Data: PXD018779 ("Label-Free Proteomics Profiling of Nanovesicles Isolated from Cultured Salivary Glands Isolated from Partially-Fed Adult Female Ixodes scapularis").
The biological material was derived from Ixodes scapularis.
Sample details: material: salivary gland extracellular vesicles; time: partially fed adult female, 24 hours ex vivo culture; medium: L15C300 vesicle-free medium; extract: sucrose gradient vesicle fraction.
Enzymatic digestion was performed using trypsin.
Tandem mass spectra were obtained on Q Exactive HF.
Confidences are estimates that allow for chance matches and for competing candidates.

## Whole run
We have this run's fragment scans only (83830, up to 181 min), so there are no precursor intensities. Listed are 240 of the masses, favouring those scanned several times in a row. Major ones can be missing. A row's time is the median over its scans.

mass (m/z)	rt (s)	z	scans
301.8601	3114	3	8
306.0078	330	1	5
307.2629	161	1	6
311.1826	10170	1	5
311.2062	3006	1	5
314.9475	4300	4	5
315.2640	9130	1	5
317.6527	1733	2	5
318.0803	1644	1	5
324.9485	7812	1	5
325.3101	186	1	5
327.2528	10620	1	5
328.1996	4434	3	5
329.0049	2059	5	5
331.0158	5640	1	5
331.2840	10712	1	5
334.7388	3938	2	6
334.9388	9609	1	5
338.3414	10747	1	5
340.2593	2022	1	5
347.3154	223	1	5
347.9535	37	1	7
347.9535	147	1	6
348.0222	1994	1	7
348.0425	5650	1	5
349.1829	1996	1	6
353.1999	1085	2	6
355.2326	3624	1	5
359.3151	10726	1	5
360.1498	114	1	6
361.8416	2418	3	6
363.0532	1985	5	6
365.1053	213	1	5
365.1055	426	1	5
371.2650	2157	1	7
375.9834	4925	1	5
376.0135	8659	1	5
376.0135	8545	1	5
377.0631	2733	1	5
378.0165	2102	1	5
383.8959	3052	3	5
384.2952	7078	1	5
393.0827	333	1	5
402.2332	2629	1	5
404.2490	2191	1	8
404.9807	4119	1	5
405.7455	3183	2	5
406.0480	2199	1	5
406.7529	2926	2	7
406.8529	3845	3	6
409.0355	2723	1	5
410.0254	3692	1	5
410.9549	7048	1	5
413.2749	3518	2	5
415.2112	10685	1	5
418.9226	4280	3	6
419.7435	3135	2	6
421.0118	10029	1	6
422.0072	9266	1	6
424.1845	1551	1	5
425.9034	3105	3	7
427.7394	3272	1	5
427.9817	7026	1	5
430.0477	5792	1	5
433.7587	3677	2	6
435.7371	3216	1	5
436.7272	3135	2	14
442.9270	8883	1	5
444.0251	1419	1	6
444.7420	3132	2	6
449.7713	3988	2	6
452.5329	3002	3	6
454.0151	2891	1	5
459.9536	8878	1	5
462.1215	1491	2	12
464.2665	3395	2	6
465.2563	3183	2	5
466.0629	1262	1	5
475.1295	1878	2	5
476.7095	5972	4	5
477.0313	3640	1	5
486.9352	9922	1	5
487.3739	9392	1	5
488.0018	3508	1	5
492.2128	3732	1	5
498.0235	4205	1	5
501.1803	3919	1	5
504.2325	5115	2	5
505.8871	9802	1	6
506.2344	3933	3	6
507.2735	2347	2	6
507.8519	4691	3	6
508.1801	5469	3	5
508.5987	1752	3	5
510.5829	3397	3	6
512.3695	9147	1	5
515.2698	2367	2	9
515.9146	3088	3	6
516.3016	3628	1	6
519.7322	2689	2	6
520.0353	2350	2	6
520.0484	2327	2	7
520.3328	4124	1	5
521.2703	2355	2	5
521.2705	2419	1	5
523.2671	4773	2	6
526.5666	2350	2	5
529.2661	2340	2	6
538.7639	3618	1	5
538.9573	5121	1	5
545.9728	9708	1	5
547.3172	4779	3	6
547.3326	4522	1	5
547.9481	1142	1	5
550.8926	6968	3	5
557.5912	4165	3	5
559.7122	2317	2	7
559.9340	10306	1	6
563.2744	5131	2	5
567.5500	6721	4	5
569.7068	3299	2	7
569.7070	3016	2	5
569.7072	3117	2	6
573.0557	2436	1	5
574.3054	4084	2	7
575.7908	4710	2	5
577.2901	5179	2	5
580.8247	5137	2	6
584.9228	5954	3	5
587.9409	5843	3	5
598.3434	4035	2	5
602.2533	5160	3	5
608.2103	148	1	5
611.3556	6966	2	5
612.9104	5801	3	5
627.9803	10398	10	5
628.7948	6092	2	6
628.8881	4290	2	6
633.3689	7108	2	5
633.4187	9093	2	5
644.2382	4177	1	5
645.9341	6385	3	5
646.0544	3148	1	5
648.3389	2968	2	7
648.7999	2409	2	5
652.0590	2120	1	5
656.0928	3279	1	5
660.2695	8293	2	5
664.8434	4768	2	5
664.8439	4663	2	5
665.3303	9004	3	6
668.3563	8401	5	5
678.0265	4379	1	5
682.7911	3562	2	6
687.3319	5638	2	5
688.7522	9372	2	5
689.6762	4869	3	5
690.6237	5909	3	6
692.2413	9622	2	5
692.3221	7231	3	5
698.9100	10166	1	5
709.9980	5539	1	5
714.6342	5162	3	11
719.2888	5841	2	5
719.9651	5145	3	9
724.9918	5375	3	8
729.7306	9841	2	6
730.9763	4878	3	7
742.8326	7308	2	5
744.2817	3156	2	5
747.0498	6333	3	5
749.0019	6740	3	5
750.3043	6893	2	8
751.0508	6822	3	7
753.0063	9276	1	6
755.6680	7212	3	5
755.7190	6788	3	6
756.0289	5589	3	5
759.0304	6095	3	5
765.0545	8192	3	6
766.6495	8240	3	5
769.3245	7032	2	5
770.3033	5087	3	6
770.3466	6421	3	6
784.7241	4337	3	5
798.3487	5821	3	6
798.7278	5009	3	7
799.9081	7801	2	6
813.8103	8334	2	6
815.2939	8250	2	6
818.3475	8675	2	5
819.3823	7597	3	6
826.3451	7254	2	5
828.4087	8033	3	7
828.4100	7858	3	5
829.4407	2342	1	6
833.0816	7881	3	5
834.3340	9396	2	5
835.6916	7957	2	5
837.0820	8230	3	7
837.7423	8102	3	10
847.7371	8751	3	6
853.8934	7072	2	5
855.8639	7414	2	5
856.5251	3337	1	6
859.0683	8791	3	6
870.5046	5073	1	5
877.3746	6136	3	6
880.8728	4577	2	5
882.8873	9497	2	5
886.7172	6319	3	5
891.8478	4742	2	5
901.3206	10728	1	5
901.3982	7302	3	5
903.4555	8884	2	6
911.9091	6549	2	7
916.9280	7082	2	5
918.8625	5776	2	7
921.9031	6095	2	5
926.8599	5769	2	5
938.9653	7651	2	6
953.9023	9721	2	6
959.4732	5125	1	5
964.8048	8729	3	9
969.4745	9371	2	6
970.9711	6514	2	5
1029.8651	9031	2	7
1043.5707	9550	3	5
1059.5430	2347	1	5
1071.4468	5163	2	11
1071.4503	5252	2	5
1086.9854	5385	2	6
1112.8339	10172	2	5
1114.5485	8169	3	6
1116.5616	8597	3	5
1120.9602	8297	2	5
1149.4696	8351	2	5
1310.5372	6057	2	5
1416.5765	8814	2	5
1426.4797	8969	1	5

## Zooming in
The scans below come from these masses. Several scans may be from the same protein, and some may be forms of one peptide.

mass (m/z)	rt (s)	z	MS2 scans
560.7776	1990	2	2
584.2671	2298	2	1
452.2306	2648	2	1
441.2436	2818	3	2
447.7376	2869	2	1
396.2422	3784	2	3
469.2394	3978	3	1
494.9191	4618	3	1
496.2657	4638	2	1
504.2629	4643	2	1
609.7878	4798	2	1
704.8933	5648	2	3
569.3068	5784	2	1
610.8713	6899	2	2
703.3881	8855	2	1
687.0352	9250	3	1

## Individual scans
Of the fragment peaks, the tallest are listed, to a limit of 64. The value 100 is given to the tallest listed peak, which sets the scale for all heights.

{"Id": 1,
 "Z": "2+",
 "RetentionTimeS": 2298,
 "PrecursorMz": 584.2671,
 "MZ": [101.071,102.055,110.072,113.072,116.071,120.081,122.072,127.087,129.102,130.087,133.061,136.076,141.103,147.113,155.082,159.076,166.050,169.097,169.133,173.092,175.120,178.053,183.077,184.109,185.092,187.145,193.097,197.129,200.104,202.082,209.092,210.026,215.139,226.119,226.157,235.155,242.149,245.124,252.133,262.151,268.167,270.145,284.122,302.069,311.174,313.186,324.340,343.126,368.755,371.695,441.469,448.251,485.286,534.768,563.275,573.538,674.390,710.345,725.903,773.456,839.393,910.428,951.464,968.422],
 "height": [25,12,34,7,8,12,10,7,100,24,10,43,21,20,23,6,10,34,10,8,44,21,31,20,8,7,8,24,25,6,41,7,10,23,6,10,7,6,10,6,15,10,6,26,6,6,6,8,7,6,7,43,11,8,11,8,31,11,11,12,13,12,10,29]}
Ions assigned: y1 +R at 175.12; y2 +S at 262.15; y4 +SV at 448.25; y5 +D at 563.28; y6 +F at 710.35; y7 +E at 839.39; y8 +E at 968.42; b2 +AQ at 200.10; y2-NH3 at 245.12; b2-NH3 at 183.08; imm(Q) at 101.07; imm(E) at 102.06; imm(F) at 120.08
Match: AQEEFDSVSR
Estimated confidence: 99%

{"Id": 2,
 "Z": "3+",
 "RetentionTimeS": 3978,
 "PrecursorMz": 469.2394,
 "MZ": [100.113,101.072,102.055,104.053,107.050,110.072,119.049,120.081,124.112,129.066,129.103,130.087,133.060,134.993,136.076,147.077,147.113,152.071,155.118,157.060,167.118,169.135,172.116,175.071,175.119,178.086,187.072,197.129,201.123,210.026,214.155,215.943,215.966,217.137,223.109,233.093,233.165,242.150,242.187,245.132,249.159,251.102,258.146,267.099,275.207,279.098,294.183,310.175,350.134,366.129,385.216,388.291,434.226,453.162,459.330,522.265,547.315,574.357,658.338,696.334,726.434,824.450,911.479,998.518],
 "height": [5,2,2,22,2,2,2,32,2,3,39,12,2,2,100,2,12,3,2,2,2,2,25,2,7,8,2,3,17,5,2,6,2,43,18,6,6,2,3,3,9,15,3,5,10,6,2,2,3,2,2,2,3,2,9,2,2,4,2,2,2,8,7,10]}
Ions assigned: y1 +K at 147.11; y2 +K at 275.21; y3 +L at 388.29; y4 +A at 459.33; y5 +D at 574.36; y7 +SY at 824.45; y8 +S at 911.48; y9 +S at 998.52; b2 +ML at 245.13; y1-H2O at 129.10; y1-NH3 at 130.09; a2 at 217.14; internal SS-CO at 147.08; internal SS-H2O at 157.06; internal SS at 175.07; internal DA at 187.07; internal YS-CO at 223.11; internal YS-H2O at 233.09; internal LK at 242.19; internal YS at 251.10; internal YD at 279.10; internal YDA at 350.13; internal SYD at 366.13; internal SSYD at 453.16; imm(M) at 104.05; imm(Y) at 136.08
Match: MLYSSSYDALKK
Estimated confidence: 99%

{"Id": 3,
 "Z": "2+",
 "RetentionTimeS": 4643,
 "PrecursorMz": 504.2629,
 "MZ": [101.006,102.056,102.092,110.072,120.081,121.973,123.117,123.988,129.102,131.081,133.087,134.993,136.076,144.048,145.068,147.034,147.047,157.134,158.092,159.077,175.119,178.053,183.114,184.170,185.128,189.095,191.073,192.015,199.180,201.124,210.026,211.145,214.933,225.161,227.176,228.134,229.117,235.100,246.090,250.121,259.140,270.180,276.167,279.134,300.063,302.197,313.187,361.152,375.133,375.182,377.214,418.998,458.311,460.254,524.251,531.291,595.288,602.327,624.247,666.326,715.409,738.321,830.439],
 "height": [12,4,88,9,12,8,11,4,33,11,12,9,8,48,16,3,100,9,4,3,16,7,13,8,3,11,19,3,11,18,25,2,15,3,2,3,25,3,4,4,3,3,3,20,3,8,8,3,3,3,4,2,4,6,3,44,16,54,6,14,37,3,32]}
Ions assigned: y1 +R at 175.12; y2 +T at 276.17; y3 +T at 377.21; y4 +M[+15.9949] at 524.25; y5 +A at 595.29; y6 +A at 666.33; b2 +ID at 229.12; y1-NH3 at 158.09; y2-NH3 at 259.14; y4-CH4SO at 460.25; y5-CH4SO at 531.29; y6-CH4SO at 602.33; y7-CH4SO at 715.41; y8-CH4SO at 830.44; a2 at 201.12
Match: IDLAAM[+15.9949]TTR
Estimated confidence: 90%

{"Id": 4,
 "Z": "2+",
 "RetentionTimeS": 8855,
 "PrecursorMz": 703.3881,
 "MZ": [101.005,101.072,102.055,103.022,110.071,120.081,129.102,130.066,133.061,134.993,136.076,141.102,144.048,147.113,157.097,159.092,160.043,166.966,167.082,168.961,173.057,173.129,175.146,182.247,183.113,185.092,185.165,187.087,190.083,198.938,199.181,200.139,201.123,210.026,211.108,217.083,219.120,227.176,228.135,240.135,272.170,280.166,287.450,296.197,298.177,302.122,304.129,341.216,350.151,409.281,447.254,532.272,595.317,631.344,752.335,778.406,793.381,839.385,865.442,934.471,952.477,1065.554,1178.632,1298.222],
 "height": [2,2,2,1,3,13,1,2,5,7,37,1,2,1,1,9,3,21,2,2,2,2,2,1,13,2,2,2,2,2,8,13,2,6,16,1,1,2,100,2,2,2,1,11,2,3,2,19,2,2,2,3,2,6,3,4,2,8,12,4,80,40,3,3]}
Ions assigned: y4 at 532.27; y5 +V at 631.34; y6 +F at 778.41; y7 +S at 865.44; y8 +S at 952.48; y9 +I at 1065.55; y10 +I at 1178.63; b2 +LN at 228.14; b3 +I at 341.22; y8-H2O at 934.47; b2-NH3 at 211.11; a2 at 200.14; internal IS-CO at 173.13; internal IS-H2O at 183.11; internal II-CO at 199.18; internal IS at 201.12; internal II at 227.18; imm(E) at 102.06; imm(F) at 120.08
Match: LNIISSFVRDEL
Estimated confidence: 99%

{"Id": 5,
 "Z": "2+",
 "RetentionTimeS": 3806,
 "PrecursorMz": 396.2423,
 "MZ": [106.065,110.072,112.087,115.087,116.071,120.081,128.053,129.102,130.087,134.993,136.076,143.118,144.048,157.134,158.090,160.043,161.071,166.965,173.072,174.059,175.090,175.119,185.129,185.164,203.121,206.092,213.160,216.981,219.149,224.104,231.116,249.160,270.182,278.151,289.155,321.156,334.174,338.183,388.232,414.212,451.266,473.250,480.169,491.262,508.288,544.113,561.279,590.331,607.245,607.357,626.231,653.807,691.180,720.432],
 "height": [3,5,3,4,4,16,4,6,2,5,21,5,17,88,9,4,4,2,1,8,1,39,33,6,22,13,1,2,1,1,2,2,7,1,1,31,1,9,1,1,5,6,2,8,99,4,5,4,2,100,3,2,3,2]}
Ions assigned: y1 +R at 175.12; y2 +Y at 338.18; y3 +I at 451.27; y4 +G at 508.29; y5 +V at 607.36; b2 +AL at 185.13; y1-NH3 at 158.09; y2-NH3 at 321.16; y4-NH3 at 491.26; y5-NH3 at 590.33; a2 at 157.13; internal LV-CO at 185.16; internal LV at 213.16; internal LVG at 270.18; internal GIY at 334.17; imm(R-NH3) at 112.09; imm(Y) at 136.08
Match: ALVGIYR
Estimated confidence: 98%

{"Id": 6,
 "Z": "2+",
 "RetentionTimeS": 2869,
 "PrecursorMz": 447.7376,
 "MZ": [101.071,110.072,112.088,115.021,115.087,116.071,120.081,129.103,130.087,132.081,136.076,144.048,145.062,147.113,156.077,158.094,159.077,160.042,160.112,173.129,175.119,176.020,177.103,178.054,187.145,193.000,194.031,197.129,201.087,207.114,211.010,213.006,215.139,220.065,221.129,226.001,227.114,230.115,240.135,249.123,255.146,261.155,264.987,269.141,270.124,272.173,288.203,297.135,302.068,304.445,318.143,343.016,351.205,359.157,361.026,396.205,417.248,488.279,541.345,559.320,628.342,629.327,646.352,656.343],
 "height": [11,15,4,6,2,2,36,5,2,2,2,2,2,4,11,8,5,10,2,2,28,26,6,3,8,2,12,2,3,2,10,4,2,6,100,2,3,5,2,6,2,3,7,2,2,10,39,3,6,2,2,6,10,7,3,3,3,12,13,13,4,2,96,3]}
Ions assigned: y1 +R at 175.12; y2 +I at 288.20; y3 +E at 417.25; y4 +A at 488.28; y5 +A at 559.32; y6 +S at 646.35; b2 +TF at 249.12; y1-NH3 at 158.09; y6-H2O at 628.34; y6-NH3 at 629.33; b3-H2O at 318.14; a2 at 221.13; internal SA at 159.08; internal AE at 201.09; internal SAA at 230.12; internal SAAE at 359.16; imm(R-NH3) at 112.09; imm(F) at 120.08
Match: TFSAAEIR
Estimated confidence: 99%

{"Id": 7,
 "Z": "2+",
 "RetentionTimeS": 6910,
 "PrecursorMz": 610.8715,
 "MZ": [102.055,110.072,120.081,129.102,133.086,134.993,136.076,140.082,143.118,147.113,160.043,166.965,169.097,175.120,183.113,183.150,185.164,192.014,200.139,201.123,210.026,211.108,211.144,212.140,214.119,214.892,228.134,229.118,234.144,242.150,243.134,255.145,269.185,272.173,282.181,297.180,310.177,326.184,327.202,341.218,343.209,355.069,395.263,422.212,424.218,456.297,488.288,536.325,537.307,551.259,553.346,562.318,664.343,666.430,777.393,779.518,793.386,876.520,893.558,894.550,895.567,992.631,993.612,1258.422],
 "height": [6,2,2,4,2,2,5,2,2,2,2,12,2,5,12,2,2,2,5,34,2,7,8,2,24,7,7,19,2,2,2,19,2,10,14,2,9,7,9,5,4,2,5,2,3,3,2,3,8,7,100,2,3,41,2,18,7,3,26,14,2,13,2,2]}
Ions assigned: y1 +R at 175.12; y2 +P at 272.17; y3 +A at 343.21; y4 +L at 456.30; y5 +P at 553.35; y6 +L at 666.43; y7 +L at 779.52; y8 +N at 893.56; y9 +V at 992.63; b2 +EV at 229.12; y2-NH3 at 255.15; y3-NH3 at 326.18; y5-NH3 at 536.33; b2-H2O at 211.11; b3-H2O at 310.18; b4-H2O at 424.22; b5-H2O at 537.31; a1 at 102.06; a2 at 201.12; internal AP at 169.10; internal LP-CO at 183.15; internal NL-CO at 200.14; internal LP at 211.14; internal VN at 214.12; internal NL at 228.13; internal PLA at 282.18; internal VNL at 327.20; internal NLL at 341.22; internal LPLA at 395.26
Match: EVVNLLPLAPR
Estimated confidence: 99%

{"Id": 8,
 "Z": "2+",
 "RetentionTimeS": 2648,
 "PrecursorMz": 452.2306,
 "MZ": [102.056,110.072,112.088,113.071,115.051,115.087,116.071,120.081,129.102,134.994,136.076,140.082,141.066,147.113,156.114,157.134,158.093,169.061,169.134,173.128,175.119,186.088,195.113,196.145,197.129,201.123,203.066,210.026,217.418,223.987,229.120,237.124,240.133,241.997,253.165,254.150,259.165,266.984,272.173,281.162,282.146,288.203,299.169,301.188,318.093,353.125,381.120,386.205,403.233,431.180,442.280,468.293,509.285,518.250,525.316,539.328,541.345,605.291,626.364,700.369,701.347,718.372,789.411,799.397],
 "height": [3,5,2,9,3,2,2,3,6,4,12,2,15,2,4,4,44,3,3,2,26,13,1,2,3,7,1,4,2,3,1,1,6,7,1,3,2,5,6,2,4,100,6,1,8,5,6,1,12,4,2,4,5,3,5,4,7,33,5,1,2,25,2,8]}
Ions assigned: y1 +R at 175.12; y2 +I at 288.20; y3 +D at 403.23; y4 +D at 518.25; y5 +S at 605.29; y6 +L at 718.37; y7 +A at 789.41; b2 +NA at 186.09; b3 +L at 299.17; b4 +S at 386.21; y6-H2O at 700.37; y6-NH3 at 701.35; b2-NH3 at 169.06; b3-H2O at 281.16; b3-NH3 at 282.15; a2 at 158.09; internal LS-CO at 173.13; internal LS at 201.12; internal SD at 203.07; internal DI at 229.12; internal SDD at 318.09; internal LSDD at 431.18; imm(R-NH3) at 112.09
Match: NALSDDIR
Estimated confidence: 99%

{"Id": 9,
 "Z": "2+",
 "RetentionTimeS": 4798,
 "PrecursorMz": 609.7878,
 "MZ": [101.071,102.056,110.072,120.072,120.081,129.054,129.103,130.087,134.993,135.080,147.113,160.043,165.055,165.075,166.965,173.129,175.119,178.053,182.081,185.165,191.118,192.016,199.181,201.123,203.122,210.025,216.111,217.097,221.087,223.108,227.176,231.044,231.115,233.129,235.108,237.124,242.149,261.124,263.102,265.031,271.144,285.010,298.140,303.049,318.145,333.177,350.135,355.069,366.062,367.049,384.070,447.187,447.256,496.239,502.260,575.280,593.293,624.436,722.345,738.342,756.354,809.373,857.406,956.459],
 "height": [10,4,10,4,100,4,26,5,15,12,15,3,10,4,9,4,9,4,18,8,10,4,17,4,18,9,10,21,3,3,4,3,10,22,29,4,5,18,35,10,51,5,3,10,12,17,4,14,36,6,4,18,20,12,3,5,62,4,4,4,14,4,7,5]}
Ions assigned: y1 +K at 147.11; y3 +GE at 333.18; y4 +Y at 496.24; y5 +P at 593.29; y6 +Y at 756.35; y7 +T at 857.41; y8 +V at 956.46; b2 +FD at 263.10; y1-H2O at 129.10; y1-NH3 at 130.09; y5-H2O at 575.28; y6-H2O at 738.34; a2 at 235.11; internal PYG at 318.15; internal YGE at 350.14; internal PYGE at 447.19; imm(E) at 102.06; imm(F) at 120.08
Match: FDVTYPYGEK
Estimated confidence: 99%

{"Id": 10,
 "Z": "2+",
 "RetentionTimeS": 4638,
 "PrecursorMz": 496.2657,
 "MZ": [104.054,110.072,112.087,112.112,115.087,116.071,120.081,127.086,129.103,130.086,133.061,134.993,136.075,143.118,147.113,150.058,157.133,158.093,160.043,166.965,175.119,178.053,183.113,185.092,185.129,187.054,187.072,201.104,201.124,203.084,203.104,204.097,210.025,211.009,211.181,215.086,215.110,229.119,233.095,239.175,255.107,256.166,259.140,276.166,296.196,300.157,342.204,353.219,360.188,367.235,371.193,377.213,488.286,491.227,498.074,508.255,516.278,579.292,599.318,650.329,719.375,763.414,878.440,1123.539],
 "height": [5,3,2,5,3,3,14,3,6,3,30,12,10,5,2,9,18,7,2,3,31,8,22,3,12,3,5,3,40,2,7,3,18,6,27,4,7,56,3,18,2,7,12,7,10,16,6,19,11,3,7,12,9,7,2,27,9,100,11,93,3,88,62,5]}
Compared with scan 3, this peptide measures about 15.99 Da lighter. Shared peaks include scan 3's b2, y1, y2 and y3. Shifted by that mass: scan 3's y4 to 508.26, y5 to 579.29, y6 to 650.33.
Ions assigned: y1 +R at 175.12; y2 +T at 276.17; y3 +T at 377.21; y4 +M at 508.26; y5 +A at 579.29; y6 +A at 650.33; y7 +L at 763.41; y8 +D at 878.44; b2 +ID at 229.12; b3 +L at 342.20; y1-NH3 at 158.09; y2-NH3 at 259.14; y3-NH3 at 360.19; y4-NH3 at 491.23; a2 at 201.12; internal LA-CO at 157.13; internal TT-H2O at 185.09; internal LA at 185.13; internal AM at 203.08; internal TT at 203.10; internal MT-H2O at 215.09; internal MT at 233.10; internal LAA at 256.17; internal DLA at 300.16; internal DLAA at 371.19; imm(M) at 104.05; imm(R-NH3) at 112.09
Match: IDLAAMTTR
Estimated confidence: 99%

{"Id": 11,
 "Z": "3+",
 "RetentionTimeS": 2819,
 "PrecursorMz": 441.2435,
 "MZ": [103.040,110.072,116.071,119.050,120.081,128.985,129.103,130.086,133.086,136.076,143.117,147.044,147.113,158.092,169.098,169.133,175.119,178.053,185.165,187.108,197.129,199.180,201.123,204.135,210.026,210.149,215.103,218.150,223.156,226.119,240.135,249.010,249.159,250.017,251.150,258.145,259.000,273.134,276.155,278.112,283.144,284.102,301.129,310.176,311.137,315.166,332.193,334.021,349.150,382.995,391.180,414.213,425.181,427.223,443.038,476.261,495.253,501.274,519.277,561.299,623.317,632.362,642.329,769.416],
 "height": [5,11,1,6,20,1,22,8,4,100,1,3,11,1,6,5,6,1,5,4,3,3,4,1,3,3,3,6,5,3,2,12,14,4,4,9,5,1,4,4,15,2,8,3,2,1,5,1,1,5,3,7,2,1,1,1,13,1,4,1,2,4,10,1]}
Ions assigned: y1 +K at 147.11; y2 +E at 276.16; y3 +D at 391.18; y4 +K at 519.28; y5 +I at 632.36; y6 +H at 769.42; y1-H2O at 129.10; y1-NH3 at 130.09; y2-H2O at 258.15; a2 at 249.16; internal HI-CO at 223.16; internal HI at 251.15; internal YH-CO at 273.13; internal YH at 301.13; internal IYH at 414.21; imm(H) at 110.07; imm(Y) at 136.08
Match: YIIYHIKDEK
Estimated confidence: 99%

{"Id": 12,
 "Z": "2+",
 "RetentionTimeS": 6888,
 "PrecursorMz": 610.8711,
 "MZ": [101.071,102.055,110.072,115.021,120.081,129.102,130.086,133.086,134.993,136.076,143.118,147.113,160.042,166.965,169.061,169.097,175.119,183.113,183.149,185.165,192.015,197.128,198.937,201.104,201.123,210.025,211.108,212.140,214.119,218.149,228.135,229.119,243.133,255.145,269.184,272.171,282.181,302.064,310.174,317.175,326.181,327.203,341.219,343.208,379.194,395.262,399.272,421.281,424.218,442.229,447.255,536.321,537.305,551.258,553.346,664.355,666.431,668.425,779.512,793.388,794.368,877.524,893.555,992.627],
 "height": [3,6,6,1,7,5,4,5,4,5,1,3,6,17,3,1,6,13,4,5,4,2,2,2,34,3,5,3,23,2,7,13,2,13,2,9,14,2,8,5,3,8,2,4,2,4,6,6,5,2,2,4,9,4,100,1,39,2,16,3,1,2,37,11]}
The same precursor as scan 7 and at about the same time. Shared peaks include scan 7's y1, y2, y3, y5, y6, y7, y8 and y9.
Ions assigned: y1 +R at 175.12; y2 +P at 272.17; y3 +A at 343.21; y5 +PL at 553.35; y6 +L at 666.43; y7 +L at 779.51; y8 +N at 893.56; y9 +V at 992.63; b2 +EV at 229.12; b4 +VN at 442.23; y2-NH3 at 255.15; y3-NH3 at 326.18; y5-NH3 at 536.32; b2-H2O at 211.11; b3-H2O at 310.17; b4-H2O at 424.22; b5-H2O at 537.31; a1 at 102.06; a2 at 201.12; internal AP at 169.10; internal VN at 214.12; internal NL at 228.14; internal PLA at 282.18; internal VNL at 327.20; internal NLL at 341.22; internal LPLA at 395.26
Match: EVVNLLPLAPR
Estimated confidence: 99%

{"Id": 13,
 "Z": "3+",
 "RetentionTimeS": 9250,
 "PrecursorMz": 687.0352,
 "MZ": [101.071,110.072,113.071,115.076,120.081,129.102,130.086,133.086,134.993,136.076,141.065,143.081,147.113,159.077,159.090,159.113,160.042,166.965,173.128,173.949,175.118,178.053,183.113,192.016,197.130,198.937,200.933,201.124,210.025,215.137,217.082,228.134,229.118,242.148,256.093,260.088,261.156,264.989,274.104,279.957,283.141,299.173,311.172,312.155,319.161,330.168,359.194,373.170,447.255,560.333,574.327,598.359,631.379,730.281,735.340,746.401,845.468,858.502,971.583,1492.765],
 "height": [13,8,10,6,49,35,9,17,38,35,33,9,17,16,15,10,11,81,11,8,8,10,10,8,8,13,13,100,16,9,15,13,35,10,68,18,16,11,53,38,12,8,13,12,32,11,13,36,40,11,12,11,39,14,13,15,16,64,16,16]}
Ions assigned: y1 +K at 147.11; y3 +GD at 319.16; y4 +K at 447.26; y5 +L at 560.33; y6 +A at 631.38; y8 +NL at 858.50; y9 +I at 971.58; b2 +AS at 159.08; b3 +D at 274.10; y1-H2O at 129.10; y1-NH3 at 130.09; b2-H2O at 141.07; b3-H2O at 256.09; internal SGD at 260.09; internal NLA at 299.17; internal DIT-H2O at 312.16; internal DIT at 330.17; internal DISG at 373.17
Match: ASDITDISGDIINLALKGDK
Estimated confidence: 90%

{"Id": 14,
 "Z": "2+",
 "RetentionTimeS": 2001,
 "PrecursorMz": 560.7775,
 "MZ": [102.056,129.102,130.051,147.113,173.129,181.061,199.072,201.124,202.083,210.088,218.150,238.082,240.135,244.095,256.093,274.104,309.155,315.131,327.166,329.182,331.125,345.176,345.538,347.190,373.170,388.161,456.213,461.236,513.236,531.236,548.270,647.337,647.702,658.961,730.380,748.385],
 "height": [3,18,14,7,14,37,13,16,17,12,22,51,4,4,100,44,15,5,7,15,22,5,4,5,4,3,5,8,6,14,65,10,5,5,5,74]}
Ions assigned: y1 +K at 147.11; y2 +A at 218.15; y3 +E at 347.19; y4 +N at 461.24; y5 +S at 548.27; y6 +V at 647.34; y7 +T at 748.39; b1 +[+42.0106]-S at 130.05; b3 +SG at 274.10; b4 +V at 373.17; y1-H2O at 129.10; y2-NH3 at 201.12; y3-H2O at 329.18; y5-NH3 at 531.24; y7-H2O at 730.38; b2-H2O at 199.07; b3-H2O at 256.09; b5-H2O at 456.21; a1 at 102.06; a4 at 345.18; internal SN at 202.08; internal NE at 244.10; internal NEA at 315.13; internal SNE at 331.13
Match: [+42.0106]-SSGVTVSNEAK
Estimated confidence: 99%

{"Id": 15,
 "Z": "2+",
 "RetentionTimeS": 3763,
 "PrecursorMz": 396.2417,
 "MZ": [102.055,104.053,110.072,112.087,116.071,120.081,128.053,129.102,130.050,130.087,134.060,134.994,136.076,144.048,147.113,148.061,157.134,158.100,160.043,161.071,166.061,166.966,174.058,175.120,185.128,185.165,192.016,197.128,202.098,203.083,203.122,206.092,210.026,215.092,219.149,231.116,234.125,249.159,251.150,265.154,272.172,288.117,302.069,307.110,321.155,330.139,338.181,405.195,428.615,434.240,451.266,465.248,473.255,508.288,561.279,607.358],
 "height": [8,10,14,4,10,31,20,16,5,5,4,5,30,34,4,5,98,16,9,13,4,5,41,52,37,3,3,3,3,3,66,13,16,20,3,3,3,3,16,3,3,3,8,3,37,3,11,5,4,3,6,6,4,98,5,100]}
The same precursor as scan 5. Recurring here: scan 5's b2, y1, y2, y3, y4 and y5.
Ions assigned: y1 +R at 175.12; y2 +Y at 338.18; y3 +I at 451.27; y4 +G at 508.29; y5 +V at 607.36; b2 +AL at 185.13; y2-NH3 at 321.16; y3-NH3 at 434.24; a2 at 157.13; imm(R-NH3) at 112.09; imm(Y) at 136.08
Match: ALVGIYR
Estimated confidence: 95%

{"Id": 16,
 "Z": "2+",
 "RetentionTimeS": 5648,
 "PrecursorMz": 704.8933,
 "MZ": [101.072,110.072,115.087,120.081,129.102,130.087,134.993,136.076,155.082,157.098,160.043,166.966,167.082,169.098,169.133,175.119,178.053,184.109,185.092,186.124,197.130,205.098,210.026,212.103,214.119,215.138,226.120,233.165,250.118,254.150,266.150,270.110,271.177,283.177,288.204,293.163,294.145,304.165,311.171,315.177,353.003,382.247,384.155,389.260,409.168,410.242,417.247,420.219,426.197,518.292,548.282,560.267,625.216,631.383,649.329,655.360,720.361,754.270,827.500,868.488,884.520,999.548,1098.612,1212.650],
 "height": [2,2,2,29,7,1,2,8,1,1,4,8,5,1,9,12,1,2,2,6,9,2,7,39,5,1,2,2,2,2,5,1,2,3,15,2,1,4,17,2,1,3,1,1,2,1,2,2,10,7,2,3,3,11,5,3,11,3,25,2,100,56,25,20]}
Ions assigned: y1 +R at 175.12; y2 +I at 288.20; y3 +E at 417.25; y4 +T at 518.29; y5 +L at 631.38; y7 +PV at 827.50; y8 +G at 884.52; y9 +D at 999.55; y10 +V at 1098.61; y11 +N at 1212.65; y12++ +P at 655.36; b2 +VP at 197.13; b3 +N at 311.17; b4 +V at 410.24; y2-NH3 at 271.18; b3-H2O at 293.16; b3-NH3 at 294.15; a2 at 169.13; a3 at 283.18; a4 at 382.25; internal GP at 155.08; internal PN-CO at 184.11; internal NV-CO at 186.12; internal PN at 212.10; internal NV at 214.12; internal LT at 215.14; internal GPV at 254.15; internal DGP at 270.11; internal PNVD at 426.20
Match: VPNVDGPVLTEIR
Estimated confidence: 99%

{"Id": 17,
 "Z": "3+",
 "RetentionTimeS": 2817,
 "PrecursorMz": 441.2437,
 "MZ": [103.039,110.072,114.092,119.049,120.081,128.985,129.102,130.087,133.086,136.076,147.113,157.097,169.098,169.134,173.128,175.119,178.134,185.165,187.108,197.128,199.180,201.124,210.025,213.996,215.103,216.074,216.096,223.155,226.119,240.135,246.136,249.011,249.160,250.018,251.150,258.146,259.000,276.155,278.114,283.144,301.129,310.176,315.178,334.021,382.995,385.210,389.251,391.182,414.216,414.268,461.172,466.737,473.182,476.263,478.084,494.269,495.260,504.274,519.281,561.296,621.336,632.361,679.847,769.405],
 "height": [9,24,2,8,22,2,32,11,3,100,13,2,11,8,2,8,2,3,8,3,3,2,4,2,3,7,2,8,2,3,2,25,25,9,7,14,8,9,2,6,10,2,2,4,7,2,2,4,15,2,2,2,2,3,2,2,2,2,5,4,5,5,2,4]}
The same precursor as scan 11 and at about the same time. Shared peaks include that scan's y1, y2, y3, y4, y5 and y6.
Ions assigned: y1 +K at 147.11; y2 +E at 276.16; y3 +D at 391.18; y4 +K at 519.28; y5 +I at 632.36; y6 +H at 769.41; y6++ at 385.21; y7++ +Y at 466.74; y1-H2O at 129.10; y1-NH3 at 130.09; y2-H2O at 258.15; a2 at 249.16; internal HI-CO at 223.16; internal HI at 251.15; internal YH at 301.13; internal HIKD at 494.27; imm(H) at 110.07; imm(Y) at 136.08
Match: YIIYHIKDEK
Estimated confidence: 99%

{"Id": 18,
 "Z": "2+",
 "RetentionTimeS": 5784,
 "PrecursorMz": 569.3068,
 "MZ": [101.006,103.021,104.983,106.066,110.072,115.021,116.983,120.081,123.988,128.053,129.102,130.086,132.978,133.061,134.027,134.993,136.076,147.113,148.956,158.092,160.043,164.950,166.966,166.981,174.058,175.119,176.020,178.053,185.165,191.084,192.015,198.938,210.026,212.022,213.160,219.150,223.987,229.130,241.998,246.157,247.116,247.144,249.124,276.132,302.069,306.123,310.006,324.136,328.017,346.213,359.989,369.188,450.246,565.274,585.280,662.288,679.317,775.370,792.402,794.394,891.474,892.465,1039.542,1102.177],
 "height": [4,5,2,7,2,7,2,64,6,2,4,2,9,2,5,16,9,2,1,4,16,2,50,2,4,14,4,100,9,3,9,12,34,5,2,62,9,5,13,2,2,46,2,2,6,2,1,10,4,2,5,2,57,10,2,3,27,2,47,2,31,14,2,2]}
Ions assigned: y1 +R at 175.12; y2 +A at 246.16; y4 +GF at 450.25; y5 +D at 565.27; y6 +N at 679.32; y7 +L at 792.40; y8 +V at 891.47; b2 +VF at 247.14; b3 +V at 346.21; b8 at 892.47; y1-NH3 at 158.09; y6-NH3 at 662.29; y7-NH3 at 775.37; a2 at 219.15; internal VL-CO at 185.17; internal VL at 213.16; internal GFA at 276.13; imm(F) at 120.08
Match: VFVLNDGFAR
Estimated confidence: 99%

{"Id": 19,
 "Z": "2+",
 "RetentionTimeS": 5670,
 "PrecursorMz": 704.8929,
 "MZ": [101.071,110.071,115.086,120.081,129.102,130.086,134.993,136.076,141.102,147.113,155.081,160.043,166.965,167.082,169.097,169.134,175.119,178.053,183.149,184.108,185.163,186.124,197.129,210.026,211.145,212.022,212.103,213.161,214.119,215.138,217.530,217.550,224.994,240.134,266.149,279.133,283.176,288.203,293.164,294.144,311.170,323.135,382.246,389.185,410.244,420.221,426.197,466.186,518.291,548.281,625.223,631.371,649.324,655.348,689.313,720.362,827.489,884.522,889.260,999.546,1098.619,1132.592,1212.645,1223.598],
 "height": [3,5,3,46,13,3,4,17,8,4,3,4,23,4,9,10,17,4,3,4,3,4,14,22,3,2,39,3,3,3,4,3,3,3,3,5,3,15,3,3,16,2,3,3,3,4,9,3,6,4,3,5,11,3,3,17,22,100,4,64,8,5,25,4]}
The same precursor as scan 16 and at about the same time. The peaks in common include that scan's y4, y5, y7, y8, y9, y10, y11 and y12++.
Ions assigned: y1 +R at 175.12; y2 +I at 288.20; y4 +TE at 518.29; y5 +L at 631.37; y7 +PV at 827.49; y8 +G at 884.52; y9 +D at 999.55; y10 +V at 1098.62; y11 +N at 1212.65; y12++ +P at 655.35; b2 +VP at 197.13; b3 +N at 311.17; b4 +V at 410.24; b3-H2O at 293.16; b3-NH3 at 294.14; a2 at 169.13; a3 at 283.18; a4 at 382.25; internal GP at 155.08; internal PN-CO at 184.11; internal VL-CO at 185.16; internal NV-CO at 186.12; internal PN at 212.10; internal VL at 213.16; internal NV at 214.12; internal LT at 215.14; internal PNVD at 426.20
Match: VPNVDGPVLTEIR
Estimated confidence: 99%

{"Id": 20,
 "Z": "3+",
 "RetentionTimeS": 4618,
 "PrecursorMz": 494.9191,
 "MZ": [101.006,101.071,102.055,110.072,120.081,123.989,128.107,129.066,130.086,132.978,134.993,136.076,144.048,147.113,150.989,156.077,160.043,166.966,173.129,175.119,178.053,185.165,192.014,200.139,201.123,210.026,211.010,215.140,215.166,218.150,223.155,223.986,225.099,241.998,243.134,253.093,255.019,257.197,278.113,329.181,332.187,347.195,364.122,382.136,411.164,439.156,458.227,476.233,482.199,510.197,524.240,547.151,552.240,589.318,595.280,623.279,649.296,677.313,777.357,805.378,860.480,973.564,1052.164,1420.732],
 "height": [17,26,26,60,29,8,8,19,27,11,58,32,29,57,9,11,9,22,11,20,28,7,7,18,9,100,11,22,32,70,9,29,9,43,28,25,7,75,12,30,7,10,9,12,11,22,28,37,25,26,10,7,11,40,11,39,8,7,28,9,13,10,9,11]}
Ions assigned: y1 +K at 147.11; y2 +A at 218.15; y3 +E at 347.20; y4 +E at 476.23; y5 +L at 589.32; y8 +ATV at 860.48; y9 +I at 973.56; b2 +AG at 129.07; b5 +EDH at 510.20; b6 +I at 623.28; y1-NH3 at 130.09; y2-H2O at 200.14; y2-NH3 at 201.12; y3-H2O at 329.18; y4-H2O at 458.23; b8-H2O at 777.36; a2 at 101.07; a5 at 482.20; a6 at 595.28; internal EDH at 382.14; internal GEDH at 439.16; imm(E) at 102.06; imm(H) at 110.07
Match: AGEDHIATVLEEAK
Estimated confidence: 99%

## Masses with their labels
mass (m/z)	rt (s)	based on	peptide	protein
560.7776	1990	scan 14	[+42.0106]-SSGVTVSNEAK	Actin depolymerizing factor, putative (B7PMY6)
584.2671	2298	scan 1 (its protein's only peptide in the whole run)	AQEEFDSVSR	Putative sorting nexin (A0A4D5RN52) (rests on one peptide)
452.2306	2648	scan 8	NALSDDIR	Putative endonuclease (A0A4D5RZI7)
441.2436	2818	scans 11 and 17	YIIYHIKDEK	Actin depolymerizing factor, putative (B7PMY6)
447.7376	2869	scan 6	TFSAAEIR	Putative endonuclease (A0A4D5RZI7)
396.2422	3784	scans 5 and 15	ALVGIYR	Actin depolymerizing factor, putative (B7PMY6)
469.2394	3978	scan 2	MLYSSSYDALKK	Actin depolymerizing factor, putative (B7PMY6)
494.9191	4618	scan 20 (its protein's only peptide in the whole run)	AGEDHIATVLEEAK	Vacuolar ATP synthase subunit E, putative (B7P428) (rests on one peptide)
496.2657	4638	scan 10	IDLAAMTTR	Secreted protein, putative (B7P1X2)
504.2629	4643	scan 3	IDLAAM[+15.9949]TTR	Secreted protein, putative (B7P1X2)
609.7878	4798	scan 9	FDVTYPYGEK	Endoplasmic reticulum resident protein 29 (B7PPI3)
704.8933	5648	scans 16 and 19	VPNVDGPVLTEIR	Putative endonuclease (A0A4D5RZI7)
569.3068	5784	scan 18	VFVLNDGFAR	Nucleolin (A0A4D5RSX7)
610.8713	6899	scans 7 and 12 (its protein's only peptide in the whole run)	EVVNLLPLAPR	Putative aquaporin major intrinsic protein family (A0A4D5RZB6) (rests on one peptide)
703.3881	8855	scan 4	LNIISSFVRDEL	Endoplasmic reticulum resident protein 29 (B7PPI3)
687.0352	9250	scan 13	ASDITDISGDIINLALKGDK	Nucleolin (A0A4D5RSX7)

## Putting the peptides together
- Scans 2, 5, 11, 14, 15 and 17: 4 peptides of Actin depolymerizing factor, putative (8053400, B7PMY6). These scans cover residues 2-12, 26-35 and 105-123 of its 147 residues.
- Scans 4 and 9: 2 peptides of Endoplasmic reticulum resident protein 29 (8051554, B7PPI3). These scans cover residues 48-57 and 233-244 of its 244 residues.
- Scans 6, 8, 16 and 19: 3 peptides of Putative endonuclease (A0A4D5RZI7). These scans cover residues 203-218 and 228-240 of its 269 residues.
- Scans 13 and 18: 2 peptides of Nucleolin (A0A4D5RSX7). These scans cover residues 169-188 and 257-266 of its 360 residues.